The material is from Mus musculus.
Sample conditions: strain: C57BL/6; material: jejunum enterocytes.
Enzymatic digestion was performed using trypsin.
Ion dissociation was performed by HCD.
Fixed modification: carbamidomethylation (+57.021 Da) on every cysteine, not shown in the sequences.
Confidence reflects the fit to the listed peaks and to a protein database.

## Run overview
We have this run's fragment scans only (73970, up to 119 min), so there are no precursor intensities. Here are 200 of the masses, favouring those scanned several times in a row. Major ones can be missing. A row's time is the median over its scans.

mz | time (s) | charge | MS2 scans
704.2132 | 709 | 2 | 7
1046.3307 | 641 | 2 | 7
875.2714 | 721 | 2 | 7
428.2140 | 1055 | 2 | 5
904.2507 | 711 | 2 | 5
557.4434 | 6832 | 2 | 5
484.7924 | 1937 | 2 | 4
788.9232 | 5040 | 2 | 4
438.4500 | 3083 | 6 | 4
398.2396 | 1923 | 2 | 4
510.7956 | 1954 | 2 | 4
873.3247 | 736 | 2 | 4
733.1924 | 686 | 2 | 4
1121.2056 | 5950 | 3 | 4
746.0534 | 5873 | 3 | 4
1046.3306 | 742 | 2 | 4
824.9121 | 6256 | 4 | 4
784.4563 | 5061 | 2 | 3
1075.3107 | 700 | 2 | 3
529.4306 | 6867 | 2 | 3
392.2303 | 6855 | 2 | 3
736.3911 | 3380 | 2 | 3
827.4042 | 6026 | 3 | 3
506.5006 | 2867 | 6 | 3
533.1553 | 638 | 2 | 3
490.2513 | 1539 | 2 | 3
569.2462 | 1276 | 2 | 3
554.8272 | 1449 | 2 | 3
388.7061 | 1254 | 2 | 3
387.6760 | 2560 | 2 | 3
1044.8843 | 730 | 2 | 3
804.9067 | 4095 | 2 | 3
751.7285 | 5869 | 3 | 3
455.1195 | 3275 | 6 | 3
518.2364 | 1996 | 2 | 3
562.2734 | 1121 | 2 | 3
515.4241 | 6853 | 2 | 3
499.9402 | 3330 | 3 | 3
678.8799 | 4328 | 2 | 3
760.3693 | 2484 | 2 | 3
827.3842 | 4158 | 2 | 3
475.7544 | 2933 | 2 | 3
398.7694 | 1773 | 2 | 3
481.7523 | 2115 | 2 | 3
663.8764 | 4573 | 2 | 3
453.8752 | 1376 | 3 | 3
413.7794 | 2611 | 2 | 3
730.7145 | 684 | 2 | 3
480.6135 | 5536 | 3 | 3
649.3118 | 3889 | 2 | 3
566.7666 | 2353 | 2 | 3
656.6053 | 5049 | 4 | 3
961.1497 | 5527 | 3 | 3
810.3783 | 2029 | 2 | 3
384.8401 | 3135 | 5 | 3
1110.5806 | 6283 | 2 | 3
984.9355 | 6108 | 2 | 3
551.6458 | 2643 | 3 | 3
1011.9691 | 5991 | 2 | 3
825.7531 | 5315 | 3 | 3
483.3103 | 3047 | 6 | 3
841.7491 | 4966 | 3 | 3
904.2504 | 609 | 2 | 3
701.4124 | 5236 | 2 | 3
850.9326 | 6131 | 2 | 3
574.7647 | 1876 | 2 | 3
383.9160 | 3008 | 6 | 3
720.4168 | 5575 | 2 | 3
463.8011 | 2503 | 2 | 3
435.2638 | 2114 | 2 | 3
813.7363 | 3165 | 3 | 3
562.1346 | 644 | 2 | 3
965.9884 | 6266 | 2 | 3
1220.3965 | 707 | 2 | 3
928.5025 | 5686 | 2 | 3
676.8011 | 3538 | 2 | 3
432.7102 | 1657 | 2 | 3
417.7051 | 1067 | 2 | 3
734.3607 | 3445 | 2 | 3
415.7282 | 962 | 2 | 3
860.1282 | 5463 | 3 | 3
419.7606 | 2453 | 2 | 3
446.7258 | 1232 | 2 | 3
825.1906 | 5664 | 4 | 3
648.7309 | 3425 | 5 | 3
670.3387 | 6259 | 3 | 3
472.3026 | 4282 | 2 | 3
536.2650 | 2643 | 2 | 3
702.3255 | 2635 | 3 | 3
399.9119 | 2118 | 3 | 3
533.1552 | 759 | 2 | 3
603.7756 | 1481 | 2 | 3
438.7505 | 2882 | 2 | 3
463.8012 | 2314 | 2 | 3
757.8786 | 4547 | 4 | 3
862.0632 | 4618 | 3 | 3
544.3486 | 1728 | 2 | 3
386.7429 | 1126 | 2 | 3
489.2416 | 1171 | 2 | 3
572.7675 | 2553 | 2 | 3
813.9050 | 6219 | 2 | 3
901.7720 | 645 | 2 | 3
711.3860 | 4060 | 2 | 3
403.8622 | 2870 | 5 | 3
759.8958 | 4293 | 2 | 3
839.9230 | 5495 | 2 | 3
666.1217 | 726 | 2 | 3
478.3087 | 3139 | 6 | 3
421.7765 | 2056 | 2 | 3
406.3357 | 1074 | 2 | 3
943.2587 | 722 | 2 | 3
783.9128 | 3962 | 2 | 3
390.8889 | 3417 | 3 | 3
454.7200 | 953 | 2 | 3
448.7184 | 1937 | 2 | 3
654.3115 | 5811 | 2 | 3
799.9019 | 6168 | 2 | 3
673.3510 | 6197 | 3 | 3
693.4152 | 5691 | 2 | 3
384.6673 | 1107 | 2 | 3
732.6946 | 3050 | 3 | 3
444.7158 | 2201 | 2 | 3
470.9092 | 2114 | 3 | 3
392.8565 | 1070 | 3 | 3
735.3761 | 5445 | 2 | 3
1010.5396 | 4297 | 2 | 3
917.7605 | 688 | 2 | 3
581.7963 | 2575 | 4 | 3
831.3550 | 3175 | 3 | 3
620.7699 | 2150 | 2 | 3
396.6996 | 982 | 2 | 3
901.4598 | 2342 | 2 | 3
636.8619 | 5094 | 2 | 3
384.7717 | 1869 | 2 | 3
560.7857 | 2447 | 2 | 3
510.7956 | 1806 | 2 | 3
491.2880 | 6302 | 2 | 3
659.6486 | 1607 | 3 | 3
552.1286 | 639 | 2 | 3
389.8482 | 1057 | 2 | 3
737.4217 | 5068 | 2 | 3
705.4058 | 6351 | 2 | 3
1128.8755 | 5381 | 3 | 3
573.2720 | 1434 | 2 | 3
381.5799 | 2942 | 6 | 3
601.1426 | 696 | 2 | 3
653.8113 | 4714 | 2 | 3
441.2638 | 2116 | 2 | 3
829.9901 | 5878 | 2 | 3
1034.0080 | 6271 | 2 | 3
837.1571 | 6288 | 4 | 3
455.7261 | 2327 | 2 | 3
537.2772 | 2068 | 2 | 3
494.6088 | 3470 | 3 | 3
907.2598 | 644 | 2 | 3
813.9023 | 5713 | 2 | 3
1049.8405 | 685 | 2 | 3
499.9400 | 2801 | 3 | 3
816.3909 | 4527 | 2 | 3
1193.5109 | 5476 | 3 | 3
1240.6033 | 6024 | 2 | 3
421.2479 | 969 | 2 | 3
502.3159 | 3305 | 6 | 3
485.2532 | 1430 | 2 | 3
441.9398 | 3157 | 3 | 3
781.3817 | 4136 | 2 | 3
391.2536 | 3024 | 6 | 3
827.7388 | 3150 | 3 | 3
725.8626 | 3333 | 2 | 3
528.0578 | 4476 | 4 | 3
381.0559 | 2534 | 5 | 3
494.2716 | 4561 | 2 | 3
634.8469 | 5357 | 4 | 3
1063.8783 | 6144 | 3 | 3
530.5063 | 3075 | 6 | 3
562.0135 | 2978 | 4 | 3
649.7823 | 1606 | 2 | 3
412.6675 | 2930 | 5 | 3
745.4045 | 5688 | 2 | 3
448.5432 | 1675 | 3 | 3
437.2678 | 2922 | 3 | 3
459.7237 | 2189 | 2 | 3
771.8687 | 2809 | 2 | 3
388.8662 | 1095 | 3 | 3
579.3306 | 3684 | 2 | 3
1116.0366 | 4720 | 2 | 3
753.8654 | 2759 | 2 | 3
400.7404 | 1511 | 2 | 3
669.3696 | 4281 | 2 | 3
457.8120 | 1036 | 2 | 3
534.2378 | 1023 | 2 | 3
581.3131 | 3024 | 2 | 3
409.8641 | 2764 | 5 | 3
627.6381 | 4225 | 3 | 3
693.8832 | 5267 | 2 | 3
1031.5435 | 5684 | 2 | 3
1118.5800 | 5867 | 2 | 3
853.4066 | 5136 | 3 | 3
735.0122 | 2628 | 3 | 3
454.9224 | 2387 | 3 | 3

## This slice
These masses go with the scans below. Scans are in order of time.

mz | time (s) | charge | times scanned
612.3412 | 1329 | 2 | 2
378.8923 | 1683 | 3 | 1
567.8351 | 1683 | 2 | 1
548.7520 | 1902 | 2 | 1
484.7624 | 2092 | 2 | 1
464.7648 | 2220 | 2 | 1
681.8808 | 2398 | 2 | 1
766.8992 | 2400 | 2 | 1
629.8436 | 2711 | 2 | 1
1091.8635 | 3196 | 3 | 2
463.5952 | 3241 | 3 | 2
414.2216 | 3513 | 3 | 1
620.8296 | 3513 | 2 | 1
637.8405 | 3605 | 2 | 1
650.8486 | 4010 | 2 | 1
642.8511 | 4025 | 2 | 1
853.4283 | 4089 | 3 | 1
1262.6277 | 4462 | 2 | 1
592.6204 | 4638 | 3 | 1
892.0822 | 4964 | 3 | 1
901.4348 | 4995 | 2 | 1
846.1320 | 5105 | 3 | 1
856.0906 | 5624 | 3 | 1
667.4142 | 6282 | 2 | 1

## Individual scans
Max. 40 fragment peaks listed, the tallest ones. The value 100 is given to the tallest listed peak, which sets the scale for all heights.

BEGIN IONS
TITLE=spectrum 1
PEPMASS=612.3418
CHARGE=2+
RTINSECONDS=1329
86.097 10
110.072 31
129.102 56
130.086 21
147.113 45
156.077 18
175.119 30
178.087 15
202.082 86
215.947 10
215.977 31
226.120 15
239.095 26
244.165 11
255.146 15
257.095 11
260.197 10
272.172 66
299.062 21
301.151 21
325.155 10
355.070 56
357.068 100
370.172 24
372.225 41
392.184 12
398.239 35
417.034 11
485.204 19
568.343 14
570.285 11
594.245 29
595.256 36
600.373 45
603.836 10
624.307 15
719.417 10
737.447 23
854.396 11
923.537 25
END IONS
Candidates, best first:
1) SNVSVHPDKLK (very high)
Ion assignments: 86.097 is Imm-L/I | 110.072 is Imm-H | 129.102 is y1-H2O | 130.086 is y1-NH3 | 147.113 is y1 | 202.082 is b2 | 260.197 is y2 | 301.151 is b3 | 370.172 is b4-H2O | 600.373 is y5 | 624.307 is b6 | 719.417 is y6-H2O | 923.537 is y8

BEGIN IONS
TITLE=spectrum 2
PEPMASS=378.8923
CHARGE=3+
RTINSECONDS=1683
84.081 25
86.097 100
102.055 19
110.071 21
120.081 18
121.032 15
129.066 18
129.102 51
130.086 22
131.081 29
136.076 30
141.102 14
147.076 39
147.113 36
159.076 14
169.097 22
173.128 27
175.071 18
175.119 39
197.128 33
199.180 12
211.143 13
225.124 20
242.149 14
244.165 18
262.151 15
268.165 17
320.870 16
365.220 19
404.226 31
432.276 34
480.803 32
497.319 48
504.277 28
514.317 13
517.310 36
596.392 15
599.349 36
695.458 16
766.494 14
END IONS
Candidates, best first:
1) SSPPAVVPRPK (very high)
Ion assignments: 84.081 is Imm-K-NH3 | 129.102 is y1-H2O | 130.086 is y1-NH3 | 147.076 is a2 | 147.113 is y1 | 175.071 is b2 | 244.165 is y2 | 268.165 is int. PAV | 320.870 is y9+++ | 365.220 is int. PPAV | 432.276 is y8++ | 480.803 is y9++ | 497.319 is y4 | 596.392 is y5 | 695.458 is y6 | 766.494 is y7

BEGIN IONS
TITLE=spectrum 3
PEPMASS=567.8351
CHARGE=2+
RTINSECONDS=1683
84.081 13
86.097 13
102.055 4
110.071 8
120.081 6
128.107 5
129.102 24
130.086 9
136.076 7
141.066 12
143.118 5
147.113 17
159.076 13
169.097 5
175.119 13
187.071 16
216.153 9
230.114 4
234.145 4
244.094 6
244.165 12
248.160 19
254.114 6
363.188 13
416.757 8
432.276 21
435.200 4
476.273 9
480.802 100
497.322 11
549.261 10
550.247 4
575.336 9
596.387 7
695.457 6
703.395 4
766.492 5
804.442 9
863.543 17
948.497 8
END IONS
Same neutral mass as scan 2, at another charge and at about the same time. Shared peaks include that scan's y1, y2, y4, y5, y6, y7, y8++ and y9++.
Candidates, best first:
1) SSPPAVVPRPK (very high)
Ion assignments: 84.081 is Imm-K-NH3 | 129.102 is y1-H2O | 130.086 is y1-NH3 | 147.113 is y1 | 169.097 is int. PA | 244.165 is y2 | 254.114 is b3-H2O | 432.276 is y8++ | 480.802 is y9++ | 497.322 is y4 | 596.387 is y5 | 695.457 is y6 | 766.492 is y7 | 863.543 is y8
Likely interfering peptide: ADGSTQVIDTK, charge 2, m/z 567.79; its peaks: 187.071 is b2 | 244.094 is b3 | 248.160 is y2 | 363.188 is y3 | 476.273 is y4 | 575.336 is y5 | 703.395 is y6 | 804.442 is y7 | 948.497 is y9

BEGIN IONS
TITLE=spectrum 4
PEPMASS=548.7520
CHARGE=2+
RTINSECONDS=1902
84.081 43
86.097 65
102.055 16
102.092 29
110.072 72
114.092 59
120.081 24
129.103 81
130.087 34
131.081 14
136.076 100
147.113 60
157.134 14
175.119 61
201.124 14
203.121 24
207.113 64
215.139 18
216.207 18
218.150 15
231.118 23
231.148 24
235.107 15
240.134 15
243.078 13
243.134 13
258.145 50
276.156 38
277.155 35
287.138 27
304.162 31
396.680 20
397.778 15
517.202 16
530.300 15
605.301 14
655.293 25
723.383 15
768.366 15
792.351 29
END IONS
Candidates, best first:
1) (+42.01)-VYHTYDEK (high)
Ion assignments: 84.081 is Imm-K-NH3 | 102.055 is Imm-E | 110.072 is Imm-H | 114.092 is a1 | 129.103 is y1-H2O | 130.087 is y1-NH3 | 136.076 is Imm-Y | 147.113 is y1 | 258.145 is y2-H2O | 276.156 is y2 | 277.155 is a2 | 287.138 is b2-H2O | 396.680 is y6++ | 517.202 is int. HTYD | 655.293 is y5 | 792.351 is y6

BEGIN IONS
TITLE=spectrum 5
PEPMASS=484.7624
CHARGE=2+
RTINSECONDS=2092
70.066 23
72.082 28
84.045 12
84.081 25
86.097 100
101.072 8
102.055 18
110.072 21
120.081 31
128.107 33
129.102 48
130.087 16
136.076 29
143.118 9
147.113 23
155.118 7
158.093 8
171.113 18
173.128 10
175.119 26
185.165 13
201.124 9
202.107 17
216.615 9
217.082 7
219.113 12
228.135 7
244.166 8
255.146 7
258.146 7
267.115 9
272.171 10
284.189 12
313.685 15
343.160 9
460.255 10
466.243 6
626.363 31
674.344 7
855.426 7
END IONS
Candidates, best first:
1) IGGDPGLSPR (very high)
Ion assignments: 70.066 is Imm-P | 86.097 is Imm-L/I | 143.118 is a2 | 158.093 is y1-NH3 | 171.113 is b2 | 175.119 is y1 | 228.135 is b3 | 255.146 is y2-NH3 | 258.146 is int. GLS | 272.171 is y2 | 313.685 is y6++ | 343.160 is b4 | 626.363 is y6 | 855.426 is y9

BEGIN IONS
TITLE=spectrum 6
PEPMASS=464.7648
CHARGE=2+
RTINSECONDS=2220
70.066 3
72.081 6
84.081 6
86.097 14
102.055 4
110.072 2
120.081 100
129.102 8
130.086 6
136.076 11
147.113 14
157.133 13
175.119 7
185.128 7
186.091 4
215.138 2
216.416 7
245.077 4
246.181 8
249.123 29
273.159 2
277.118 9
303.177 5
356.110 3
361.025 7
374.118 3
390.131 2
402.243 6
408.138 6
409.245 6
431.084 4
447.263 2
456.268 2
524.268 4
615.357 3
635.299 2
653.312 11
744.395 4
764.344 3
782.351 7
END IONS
Candidates, best first:
1) ALENVVGAR (very high)
Ion assignments: 72.081 is Imm-V | 86.097 is Imm-L/I | 102.055 is Imm-E | 157.133 is a2 | 175.119 is y1 | 185.128 is b2 | 303.177 is y3 | 402.243 is y4 | 615.357 is y6 | 744.395 is y7

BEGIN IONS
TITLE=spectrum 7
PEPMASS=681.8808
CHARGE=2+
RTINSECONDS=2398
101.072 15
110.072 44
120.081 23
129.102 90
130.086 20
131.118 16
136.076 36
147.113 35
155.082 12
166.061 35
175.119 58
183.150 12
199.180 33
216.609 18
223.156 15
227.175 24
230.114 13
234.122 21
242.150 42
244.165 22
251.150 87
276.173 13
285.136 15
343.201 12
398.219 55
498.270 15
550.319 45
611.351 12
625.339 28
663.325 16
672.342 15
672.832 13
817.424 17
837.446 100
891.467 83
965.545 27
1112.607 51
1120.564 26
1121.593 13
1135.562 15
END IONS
Candidates, best first:
1) IHFKPELPPER (very high)
Ion assignments: 110.072 is Imm-H | 120.081 is Imm-F | 175.119 is y1 | 223.156 is a2 | 251.150 is b2 | 276.173 is int. FK | 285.136 is int. HF | 398.219 is b3 | 498.270 is y4 | 611.351 is y5 | 625.339 is y10++ | 837.446 is y7 | 965.545 is y8 | 1112.607 is y9

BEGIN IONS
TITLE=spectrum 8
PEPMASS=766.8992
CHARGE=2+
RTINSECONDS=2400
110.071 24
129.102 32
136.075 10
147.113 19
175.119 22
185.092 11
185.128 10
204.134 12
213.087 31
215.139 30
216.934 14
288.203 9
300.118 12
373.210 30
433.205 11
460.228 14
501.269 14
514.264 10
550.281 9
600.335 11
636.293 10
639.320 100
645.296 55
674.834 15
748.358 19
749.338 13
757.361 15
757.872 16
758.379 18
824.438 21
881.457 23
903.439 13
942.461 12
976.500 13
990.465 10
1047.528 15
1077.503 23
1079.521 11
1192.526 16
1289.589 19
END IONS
Candidates, best first:
1) IAAPGGGGAGPPAVGGGGGR (high)
Ion assignments: 175.119 is y1 | 185.128 is b2 | 460.228 is y6 | 639.320 is y17++ | 674.834 is y18++ | 758.379 is prec-NH3++ | 824.438 is y10 | 881.457 is y11

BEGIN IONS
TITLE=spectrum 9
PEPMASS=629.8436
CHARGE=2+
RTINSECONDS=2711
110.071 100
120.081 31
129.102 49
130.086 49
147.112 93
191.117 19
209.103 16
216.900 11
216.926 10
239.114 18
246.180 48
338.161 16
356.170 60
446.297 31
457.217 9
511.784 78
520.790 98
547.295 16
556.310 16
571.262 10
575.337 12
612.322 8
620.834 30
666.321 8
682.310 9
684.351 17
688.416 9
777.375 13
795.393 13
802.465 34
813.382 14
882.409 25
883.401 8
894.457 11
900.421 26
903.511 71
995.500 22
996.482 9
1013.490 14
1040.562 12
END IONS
Candidates, best first:
1) FAHTNIESLVK (very high)
Ion assignments: 110.071 is Imm-H | 120.081 is Imm-F | 129.102 is y1-H2O | 130.086 is y1-NH3 | 147.112 is y1 | 191.117 is a2 | 209.103 is int. AH | 239.114 is int. HT | 246.180 is y2 | 338.161 is b3-H2O | 356.170 is b3 | 446.297 is y4 | 457.217 is b4 | 511.784 is y9-H2O++ | 520.790 is y9++ | 547.295 is y10-H2O++ | 556.310 is y10++ | 571.262 is b5 | 575.337 is y5 | 620.834 is prec-H2O++ | 684.351 is b6 | 688.416 is y6 | 802.465 is y7 | 813.382 is b7 | 882.409 is b8-H2O | 883.401 is b8-NH3 | 900.421 is b8 | 903.511 is y8 | 995.500 is b9-H2O | 996.482 is b9-NH3 | 1040.562 is y9

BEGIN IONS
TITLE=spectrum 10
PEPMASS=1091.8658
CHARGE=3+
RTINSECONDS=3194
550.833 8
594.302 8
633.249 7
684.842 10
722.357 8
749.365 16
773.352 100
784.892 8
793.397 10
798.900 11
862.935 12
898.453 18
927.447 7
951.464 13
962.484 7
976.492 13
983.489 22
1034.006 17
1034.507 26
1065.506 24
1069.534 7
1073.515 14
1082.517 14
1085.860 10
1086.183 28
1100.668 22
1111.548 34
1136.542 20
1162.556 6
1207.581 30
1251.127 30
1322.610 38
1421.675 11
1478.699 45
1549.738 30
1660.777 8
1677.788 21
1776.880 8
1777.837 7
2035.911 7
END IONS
Candidates, best first:
1) RQSGQTDPLQKEEVQAGVDAANSAAQQYQR (very high)
Ion assignments: 594.302 is y4 | 684.842 is b12++ | 722.357 is y5 | 749.365 is b13++ | 773.352 is b7 | 793.397 is y6 | 798.900 is b14++ | 862.935 is b15++ | 898.453 is b16++ | 951.464 is y8 | 976.492 is b18++ | 983.489 is b9 | 1034.006 is b19++ | 1034.507 is b19++ 13C | 1065.506 is y9 | 1069.534 is b20++ | 1073.515 is y20-NH3++ | 1085.860 is prec-H2O+++ | 1086.183 is prec-NH3+++ | 1111.548 is b10 | 1136.542 is y10 | 1207.581 is y11 | 1251.127 is y23++ | 1322.610 is y12 | 1421.675 is y13 | 1478.699 is y14 | 1549.738 is y15 | 1660.777 is y16-NH3 | 1677.788 is y16 | 1776.880 is y17

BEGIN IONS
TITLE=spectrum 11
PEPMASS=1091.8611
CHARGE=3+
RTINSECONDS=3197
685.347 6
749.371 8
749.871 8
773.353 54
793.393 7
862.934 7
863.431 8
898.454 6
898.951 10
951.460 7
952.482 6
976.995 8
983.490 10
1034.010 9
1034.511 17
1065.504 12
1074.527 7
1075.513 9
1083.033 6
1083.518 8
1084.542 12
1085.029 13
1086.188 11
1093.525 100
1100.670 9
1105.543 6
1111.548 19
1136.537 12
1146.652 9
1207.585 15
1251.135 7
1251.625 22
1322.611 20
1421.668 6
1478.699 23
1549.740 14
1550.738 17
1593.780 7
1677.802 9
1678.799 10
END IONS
Same precursor as scan 10 and at about the same time. Shared peaks include that scan's y10, y11, y12, y13, y14, y15, y16 and y23++.
Candidates, best first:
1) RQSGQTDPLQKEEVQAGVDAANSAAQQYQR (high)
Ion assignments: 749.371 is b13++ | 749.871 is b13++ 13C | 773.353 is b7 | 793.393 is y6 | 862.934 is b15++ | 863.431 is b15++ 13C | 898.454 is b16++ | 898.951 is b16++ 13C | 951.460 is y8 | 983.490 is b9 | 1034.010 is b19++ | 1034.511 is b19++ 13C | 1065.504 is y9 | 1086.188 is prec-NH3+++ | 1093.525 is b10-H2O | 1111.548 is b10 | 1136.537 is y10 | 1207.585 is y11 | 1251.135 is y23++ | 1322.611 is y12 | 1421.668 is y13 | 1478.699 is y14 | 1549.740 is y15 | 1550.738 is y29-NH3++ | 1677.802 is y16 | 1678.799 is y16 13C

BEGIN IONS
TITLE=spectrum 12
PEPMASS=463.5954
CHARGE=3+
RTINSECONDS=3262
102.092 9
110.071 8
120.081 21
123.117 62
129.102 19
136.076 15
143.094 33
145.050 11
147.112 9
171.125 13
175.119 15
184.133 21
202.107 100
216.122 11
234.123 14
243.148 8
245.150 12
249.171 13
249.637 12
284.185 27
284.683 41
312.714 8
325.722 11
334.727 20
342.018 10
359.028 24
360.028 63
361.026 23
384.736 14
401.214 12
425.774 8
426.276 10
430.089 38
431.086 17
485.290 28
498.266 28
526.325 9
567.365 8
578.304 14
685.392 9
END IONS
Candidates, best first: unknown

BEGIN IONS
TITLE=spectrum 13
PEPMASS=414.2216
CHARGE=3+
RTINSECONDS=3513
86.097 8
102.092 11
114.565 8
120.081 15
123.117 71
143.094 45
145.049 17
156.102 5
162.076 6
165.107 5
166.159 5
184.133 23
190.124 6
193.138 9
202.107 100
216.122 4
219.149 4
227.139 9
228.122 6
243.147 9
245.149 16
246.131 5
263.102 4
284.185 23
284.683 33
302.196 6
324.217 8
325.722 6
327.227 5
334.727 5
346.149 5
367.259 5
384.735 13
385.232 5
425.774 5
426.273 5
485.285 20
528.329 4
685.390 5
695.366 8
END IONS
Candidates, best first:
1) VFDAIMNFRK (low)
Ion assignments: 86.097 is Imm-L/I | 120.081 is Imm-F | 219.149 is a2 | 695.366 is y5

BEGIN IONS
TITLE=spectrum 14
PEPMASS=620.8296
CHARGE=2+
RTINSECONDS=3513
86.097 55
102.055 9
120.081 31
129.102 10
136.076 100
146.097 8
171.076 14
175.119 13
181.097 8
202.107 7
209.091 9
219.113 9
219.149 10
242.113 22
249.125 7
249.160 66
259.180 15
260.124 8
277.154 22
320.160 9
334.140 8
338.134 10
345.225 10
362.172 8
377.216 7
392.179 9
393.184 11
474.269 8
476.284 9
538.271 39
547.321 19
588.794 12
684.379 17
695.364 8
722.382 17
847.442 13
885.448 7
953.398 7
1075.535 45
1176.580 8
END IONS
Candidates, best first:
1) VFDAIMNFRK (low)
Ion assignments: 86.097 is Imm-L/I | 120.081 is Imm-F | 129.102 is y1-H2O | 219.149 is a2 | 362.172 is b3 | 695.364 is y5
Likely interfering peptide: IYSTAFTPMYHAVTTR, charge 3, m/z 620.31; its peaks: 175.119 is y1 | 277.154 is b2 | 377.216 is y3 | 476.284 is y4 | 547.321 is y5 | 684.379 is y6 | 847.442 is y7 | 1075.535 is y9 | 1176.580 is y10

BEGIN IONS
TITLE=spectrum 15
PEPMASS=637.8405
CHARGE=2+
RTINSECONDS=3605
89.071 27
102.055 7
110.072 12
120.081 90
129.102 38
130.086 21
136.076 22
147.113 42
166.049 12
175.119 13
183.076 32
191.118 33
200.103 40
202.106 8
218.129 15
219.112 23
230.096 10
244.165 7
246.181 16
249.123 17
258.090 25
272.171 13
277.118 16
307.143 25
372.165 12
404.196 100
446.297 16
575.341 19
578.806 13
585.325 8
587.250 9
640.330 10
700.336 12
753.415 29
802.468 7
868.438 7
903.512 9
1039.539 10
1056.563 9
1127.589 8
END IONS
Compared with scan 9, this peptide measures about 15.99 Da heavier. The peaks in common include that scan's y1, y2, y4, y5, y7 and y8. Shifted by that mass: scan 9's b3 to 372.165, b5 to 587.250, b6 to 700.336, y9 to 1056.563.
Candidates, best first:
1) FAH(+15.99)TNIESLVK (high)
Ion assignments: 102.055 is Imm-E | 110.072 is Imm-H | 120.081 is Imm-F | 129.102 is y1-H2O | 130.086 is y1-NH3 | 147.113 is y1 | 191.118 is a2 | 219.112 is b2 | 246.181 is y2 | 372.165 is b3 | 446.297 is y4 | 575.341 is y5 | 587.250 is b5 | 700.336 is b6 | 802.468 is y7 | 903.512 is y8 | 1039.539 is y9-NH3 | 1056.563 is y9 | 1127.589 is y10

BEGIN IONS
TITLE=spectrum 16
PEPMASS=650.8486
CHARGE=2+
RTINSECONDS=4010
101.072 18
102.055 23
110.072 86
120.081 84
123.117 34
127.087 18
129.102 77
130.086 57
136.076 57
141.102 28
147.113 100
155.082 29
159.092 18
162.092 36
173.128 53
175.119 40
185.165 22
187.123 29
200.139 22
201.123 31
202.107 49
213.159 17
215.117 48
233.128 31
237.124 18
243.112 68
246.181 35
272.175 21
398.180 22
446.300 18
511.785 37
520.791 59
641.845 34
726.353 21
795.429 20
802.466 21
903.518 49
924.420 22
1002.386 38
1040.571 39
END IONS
Compared with scan 9, this peptide measures about 42.01 Da heavier. The peaks in common include scan 9's y1, y2, y4, y7, y8, y9 and y9++. Shifted by that mass: that scan's b3 to 398.180, b6 to 726.353.
Candidates, best first:
1) (+42.01)-FAHTNIESLVK (moderate)
Ion assignments: 102.055 is Imm-E | 110.072 is Imm-H | 120.081 is Imm-F | 129.102 is y1-H2O | 130.086 is y1-NH3 | 147.113 is y1 | 162.092 is a1 | 173.128 is int. SL-CO | 185.165 is int. LV-CO | 201.123 is int. SL | 213.159 is int. LV | 233.128 is a2 | 243.112 is b2-H2O | 246.181 is y2 | 398.180 is b3 | 446.300 is y4 | 511.785 is y9-H2O++ | 520.791 is y9++ | 641.845 is prec-H2O++ | 726.353 is b6 | 802.466 is y7 | 903.518 is y8 | 924.420 is b8-H2O | 1040.571 is y9

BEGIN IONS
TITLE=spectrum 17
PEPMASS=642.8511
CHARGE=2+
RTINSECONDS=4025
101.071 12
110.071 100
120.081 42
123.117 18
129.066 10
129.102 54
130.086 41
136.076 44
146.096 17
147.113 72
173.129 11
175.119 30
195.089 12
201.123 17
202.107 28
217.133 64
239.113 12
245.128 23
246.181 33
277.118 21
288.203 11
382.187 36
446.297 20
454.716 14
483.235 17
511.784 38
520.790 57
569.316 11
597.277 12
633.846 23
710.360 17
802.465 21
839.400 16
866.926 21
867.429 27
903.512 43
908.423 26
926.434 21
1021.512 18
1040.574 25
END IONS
Compared with scan 9, the neutral mass is about 26.01 Da heavier. Shared peaks include scan 9's y1, y2, y4, y7, y8, y9 and y9++. Shifted by that mass: that scan's b3 to 382.187, b4 to 483.235, b5 to 597.277, b6 to 710.360, b7 to 839.400.
Candidates, best first:
1) (+26.02)-FAHTNIESLVK (low)
Ion assignments: 110.071 is Imm-H | 120.081 is Imm-F | 129.102 is y1-H2O | 130.086 is y1-NH3 | 146.096 is a1 | 147.113 is y1 | 173.129 is int. SL-CO | 201.123 is int. SL | 217.133 is a2 | 239.113 is int. HT | 245.128 is b2 | 246.181 is y2 | 382.187 is b3 | 446.297 is y4 | 454.716 is b8-H2O++ | 483.235 is b4 | 511.784 is y9-H2O++ | 520.790 is y9++ | 597.277 is b5 | 633.846 is prec-H2O++ | 710.360 is b6 | 802.465 is y7 | 839.400 is b7 | 903.512 is y8 | 908.423 is b8-H2O | 926.434 is b8 | 1021.512 is b9-H2O | 1040.574 is y9

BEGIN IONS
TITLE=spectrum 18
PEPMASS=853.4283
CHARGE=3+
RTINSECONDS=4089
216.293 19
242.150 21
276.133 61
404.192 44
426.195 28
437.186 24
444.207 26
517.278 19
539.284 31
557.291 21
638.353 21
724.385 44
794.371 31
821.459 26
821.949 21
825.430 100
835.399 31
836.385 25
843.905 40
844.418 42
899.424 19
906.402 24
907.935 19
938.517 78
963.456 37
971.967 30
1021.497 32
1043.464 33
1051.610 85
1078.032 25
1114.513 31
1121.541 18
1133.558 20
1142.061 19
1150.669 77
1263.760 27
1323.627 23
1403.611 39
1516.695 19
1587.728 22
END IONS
Candidates, best first:
1) FQQLVQQVALGTMAHCQNLTDR (very high)
Ion assignments: 242.150 is int. QL | 276.133 is b2 | 404.192 is b3 | 517.278 is b4 | 794.371 is y14++ | 835.399 is y15-NH3++ | 843.905 is y15++ | 899.424 is y16-NH3++ | 906.402 is y7 | 907.935 is y16++ | 963.456 is y17-NH3++ | 971.967 is y17++ | 1021.497 is y18++ | 1043.464 is y8 | 1078.032 is y19++ | 1114.513 is y9 | 1133.558 is y20-NH3++ | 1142.061 is y20++ | 1403.611 is y12 | 1516.695 is y13 | 1587.728 is y14
Likely interfering peptide: SVAGEIVLITGAGHGIGR, charge 2, m/z 853.98; its peaks: 444.207 is b5 | 557.291 is b6 | 724.385 is y8 | 825.430 is y9 | 938.517 is y10 | 1150.669 is y12

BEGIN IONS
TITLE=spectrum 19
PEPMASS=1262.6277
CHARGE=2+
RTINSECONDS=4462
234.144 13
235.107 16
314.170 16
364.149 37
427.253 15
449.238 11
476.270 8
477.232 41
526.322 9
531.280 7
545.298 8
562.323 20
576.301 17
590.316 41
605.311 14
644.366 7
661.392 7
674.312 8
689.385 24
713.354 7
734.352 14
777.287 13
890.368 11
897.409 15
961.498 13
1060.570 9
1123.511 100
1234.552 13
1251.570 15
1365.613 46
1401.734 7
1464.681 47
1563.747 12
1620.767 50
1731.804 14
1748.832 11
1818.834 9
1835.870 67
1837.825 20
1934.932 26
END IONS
Candidates, best first:
1) YAELLVSQGVVNQPEYEEEISK (very high)
Ion assignments: 234.144 is y2 | 235.107 is b2 | 314.170 is int. AEL | 364.149 is b3 | 427.253 is int. AELL | 449.238 is a4 | 476.270 is y4 | 477.232 is b4 | 562.323 is a5 | 590.316 is b5 | 605.311 is y5 | 661.392 is a6 | 689.385 is b6 | 734.352 is y6 | 777.287 is int. PEYEEE | 897.409 is y7 | 961.498 is b9 | 1060.570 is b10 | 1123.511 is y9 | 1234.552 is y10-NH3 | 1251.570 is y10 | 1365.613 is y11 | 1401.734 is b13 | 1464.681 is y12 | 1563.747 is y13 | 1620.767 is y14 | 1731.804 is y15-NH3 | 1748.832 is y15 | 1818.834 is y16-NH3 | 1835.870 is y16 | 1934.932 is y17

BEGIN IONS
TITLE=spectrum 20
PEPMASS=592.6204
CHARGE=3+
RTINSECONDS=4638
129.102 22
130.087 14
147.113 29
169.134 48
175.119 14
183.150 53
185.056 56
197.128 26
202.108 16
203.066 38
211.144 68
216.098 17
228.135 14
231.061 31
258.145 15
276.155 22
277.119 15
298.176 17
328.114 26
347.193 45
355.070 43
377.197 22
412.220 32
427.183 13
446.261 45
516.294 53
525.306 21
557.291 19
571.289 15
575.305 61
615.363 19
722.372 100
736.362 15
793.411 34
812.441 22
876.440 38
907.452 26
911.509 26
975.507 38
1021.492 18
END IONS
Candidates, best first:
1) DDPVTNLNNAFEVAEK (very high)
Ion assignments: 129.102 is y1-H2O | 130.087 is y1-NH3 | 147.113 is y1 | 169.134 is int. PV-CO | 197.128 is int. PV | 203.066 is a2 | 216.098 is int. TN | 228.135 is int. NL | 231.061 is b2 | 258.145 is y2-H2O | 276.155 is y2 | 277.119 is int. FE | 298.176 is int. PVT | 328.114 is b3 | 347.193 is y3 | 412.220 is int. PVTN | 427.183 is b4 | 446.261 is y4 | 525.306 is int. PVTNL | 557.291 is y5-H2O | 575.305 is y5 | 722.372 is y6 | 793.411 is y7 | 907.452 is y8 | 1021.492 is y9

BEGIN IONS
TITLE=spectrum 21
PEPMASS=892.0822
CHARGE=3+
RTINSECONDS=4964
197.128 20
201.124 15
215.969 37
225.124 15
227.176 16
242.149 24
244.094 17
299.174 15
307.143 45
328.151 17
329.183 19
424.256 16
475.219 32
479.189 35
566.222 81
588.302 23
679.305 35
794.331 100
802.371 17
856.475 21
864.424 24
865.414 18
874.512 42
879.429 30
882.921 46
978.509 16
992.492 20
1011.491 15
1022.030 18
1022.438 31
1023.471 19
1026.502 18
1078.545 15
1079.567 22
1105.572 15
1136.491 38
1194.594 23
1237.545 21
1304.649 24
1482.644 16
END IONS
Candidates, best first:
1) GLASLFQM(+15.99)QLSSGTTNEVDISGDCK (very high)
Ion assignments: 201.124 is int. SL | 242.149 is b3 | 244.094 is int. NE | 307.143 is y2 | 329.183 is b4 | 424.256 is b5-H2O | 479.189 is y4 | 566.222 is y5 | 679.305 is y6 | 794.331 is y7 | 864.424 is b8 | 992.492 is b9 | 1022.438 is y9 | 1105.572 is b10 | 1136.491 is y10 | 1237.545 is y11 | 1482.644 is y14

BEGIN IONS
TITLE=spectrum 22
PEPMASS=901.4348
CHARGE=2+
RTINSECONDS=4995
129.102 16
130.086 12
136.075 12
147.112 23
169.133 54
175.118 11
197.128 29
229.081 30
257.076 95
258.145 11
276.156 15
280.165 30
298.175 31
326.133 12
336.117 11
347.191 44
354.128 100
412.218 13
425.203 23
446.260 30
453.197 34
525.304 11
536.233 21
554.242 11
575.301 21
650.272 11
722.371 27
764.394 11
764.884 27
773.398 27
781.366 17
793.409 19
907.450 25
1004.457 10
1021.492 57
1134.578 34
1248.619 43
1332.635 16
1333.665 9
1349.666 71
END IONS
Relative to scan 20, this peptide measures about 26.02 Da heavier. Recurring here: scan 20's y2, y3, y4, y5, y6, y7, y8 and y9. Moved by the same mass: that scan's b2 to 257.076, b3 to 354.128, b4 to 453.197.
Candidates, best first:
1) (+26.02)-DDPVTNLNNAFEVAEK (high)
Ion assignments: 129.102 is y1-H2O | 130.086 is y1-NH3 | 147.112 is y1 | 169.133 is int. PV-CO | 197.128 is int. PV | 229.081 is a2 | 257.076 is b2 | 258.145 is y2-H2O | 276.156 is y2 | 280.165 is int. PVT-H2O | 298.175 is int. PVT | 326.133 is a3 | 336.117 is b3-H2O | 347.191 is y3 | 354.128 is b3 | 412.218 is int. PVTN | 425.203 is a4 | 446.260 is y4 | 453.197 is b4 | 525.304 is int. PVTNL | 536.233 is b5-H2O | 554.242 is b5 | 575.301 is y5 | 650.272 is b6-H2O | 722.371 is y6 | 764.394 is y14-H2O++ | 764.884 is y14-NH3++ | 773.398 is y14++ | 781.366 is b7 | 793.409 is y7 | 907.450 is y8 | 1004.457 is y9-NH3 | 1021.492 is y9 | 1134.578 is y10 | 1248.619 is y11 | 1332.635 is y12-NH3 | 1349.666 is y12

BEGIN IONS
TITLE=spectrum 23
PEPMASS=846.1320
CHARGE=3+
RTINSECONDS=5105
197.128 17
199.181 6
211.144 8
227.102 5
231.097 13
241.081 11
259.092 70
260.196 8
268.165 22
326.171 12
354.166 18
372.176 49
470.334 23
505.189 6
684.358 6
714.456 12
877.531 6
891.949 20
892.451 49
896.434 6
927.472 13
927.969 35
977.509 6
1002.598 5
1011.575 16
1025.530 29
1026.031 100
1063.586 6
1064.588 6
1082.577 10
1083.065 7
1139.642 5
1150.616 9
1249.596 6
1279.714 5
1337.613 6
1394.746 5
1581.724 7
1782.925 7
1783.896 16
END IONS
Candidates, best first: no reliable match
A peptide near this m/z would explain some peaks: EEIIPVAPEYDKSGEYPFPLIK, charge 3, m/z 845.44; its peaks: 259.092 is b2 | 260.196 is y2 | 372.176 is b3 | 470.334 is y4 | 714.456 is y6 | 1063.586 is y9 | 1150.616 is y10

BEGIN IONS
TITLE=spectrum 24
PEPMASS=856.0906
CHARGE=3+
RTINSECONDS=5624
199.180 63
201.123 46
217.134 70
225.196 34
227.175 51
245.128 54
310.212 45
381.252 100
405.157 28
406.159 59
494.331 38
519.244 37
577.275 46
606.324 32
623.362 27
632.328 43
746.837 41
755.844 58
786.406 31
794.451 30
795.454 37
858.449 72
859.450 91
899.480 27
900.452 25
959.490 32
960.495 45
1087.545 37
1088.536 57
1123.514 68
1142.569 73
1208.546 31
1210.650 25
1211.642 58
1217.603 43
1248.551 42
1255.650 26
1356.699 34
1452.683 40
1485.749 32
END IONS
Candidates, best first:
1) (+42.01)-YAELLVSQGVVNQPEYEEEISK (low)
Ion assignments: 406.159 is b3 | 519.244 is b4 | 632.328 is b5 | 1123.514 is y9

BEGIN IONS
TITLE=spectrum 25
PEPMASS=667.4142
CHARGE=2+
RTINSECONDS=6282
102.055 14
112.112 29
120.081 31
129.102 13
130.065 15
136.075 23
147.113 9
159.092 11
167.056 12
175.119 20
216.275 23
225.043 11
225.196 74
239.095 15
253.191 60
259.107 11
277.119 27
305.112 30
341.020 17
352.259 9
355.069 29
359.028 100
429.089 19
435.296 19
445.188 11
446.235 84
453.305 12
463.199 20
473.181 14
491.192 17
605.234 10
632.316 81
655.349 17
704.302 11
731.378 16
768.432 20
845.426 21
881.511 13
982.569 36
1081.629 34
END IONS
Candidates, best first: no confident match

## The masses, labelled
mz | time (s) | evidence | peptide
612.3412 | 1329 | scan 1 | SNVSVHPDKLK
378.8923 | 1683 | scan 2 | SSPPAVVPRPK
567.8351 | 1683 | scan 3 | SSPPAVVPRPK
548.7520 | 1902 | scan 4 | (+42.01)-VYHTYDEK
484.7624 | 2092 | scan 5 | IGGDPGLSPR
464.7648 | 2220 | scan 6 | ALENVVGAR
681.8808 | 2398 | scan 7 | IHFKPELPPER
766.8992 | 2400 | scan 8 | IAAPGGGGAGPPAVGGGGGR
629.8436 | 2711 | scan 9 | FAHTNIESLVK
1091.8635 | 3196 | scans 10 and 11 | RQSGQTDPLQKEEVQAGVDAANSAAQQYQR
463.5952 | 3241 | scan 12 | not assigned
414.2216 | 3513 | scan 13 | VFDAIMNFRK (uncertain)
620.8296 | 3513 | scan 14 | VFDAIMNFRK (uncertain)
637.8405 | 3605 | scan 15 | FAH(+15.99)TNIESLVK
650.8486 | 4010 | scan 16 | (+42.01)-FAHTNIESLVK (uncertain)
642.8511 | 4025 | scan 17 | (+26.02)-FAHTNIESLVK (uncertain)
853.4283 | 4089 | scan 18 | FQQLVQQVALGTMAHCQNLTDR
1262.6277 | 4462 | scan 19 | YAELLVSQGVVNQPEYEEEISK
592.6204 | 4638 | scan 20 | DDPVTNLNNAFEVAEK
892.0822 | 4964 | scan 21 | GLASLFQM(+15.99)QLSSGTTNEVDISGDCK
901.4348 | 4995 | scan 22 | (+26.02)-DDPVTNLNNAFEVAEK
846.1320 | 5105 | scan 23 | not assigned
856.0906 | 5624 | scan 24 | (+42.01)-YAELLVSQGVVNQPEYEEEISK (only a guess)
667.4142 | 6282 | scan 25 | not assigned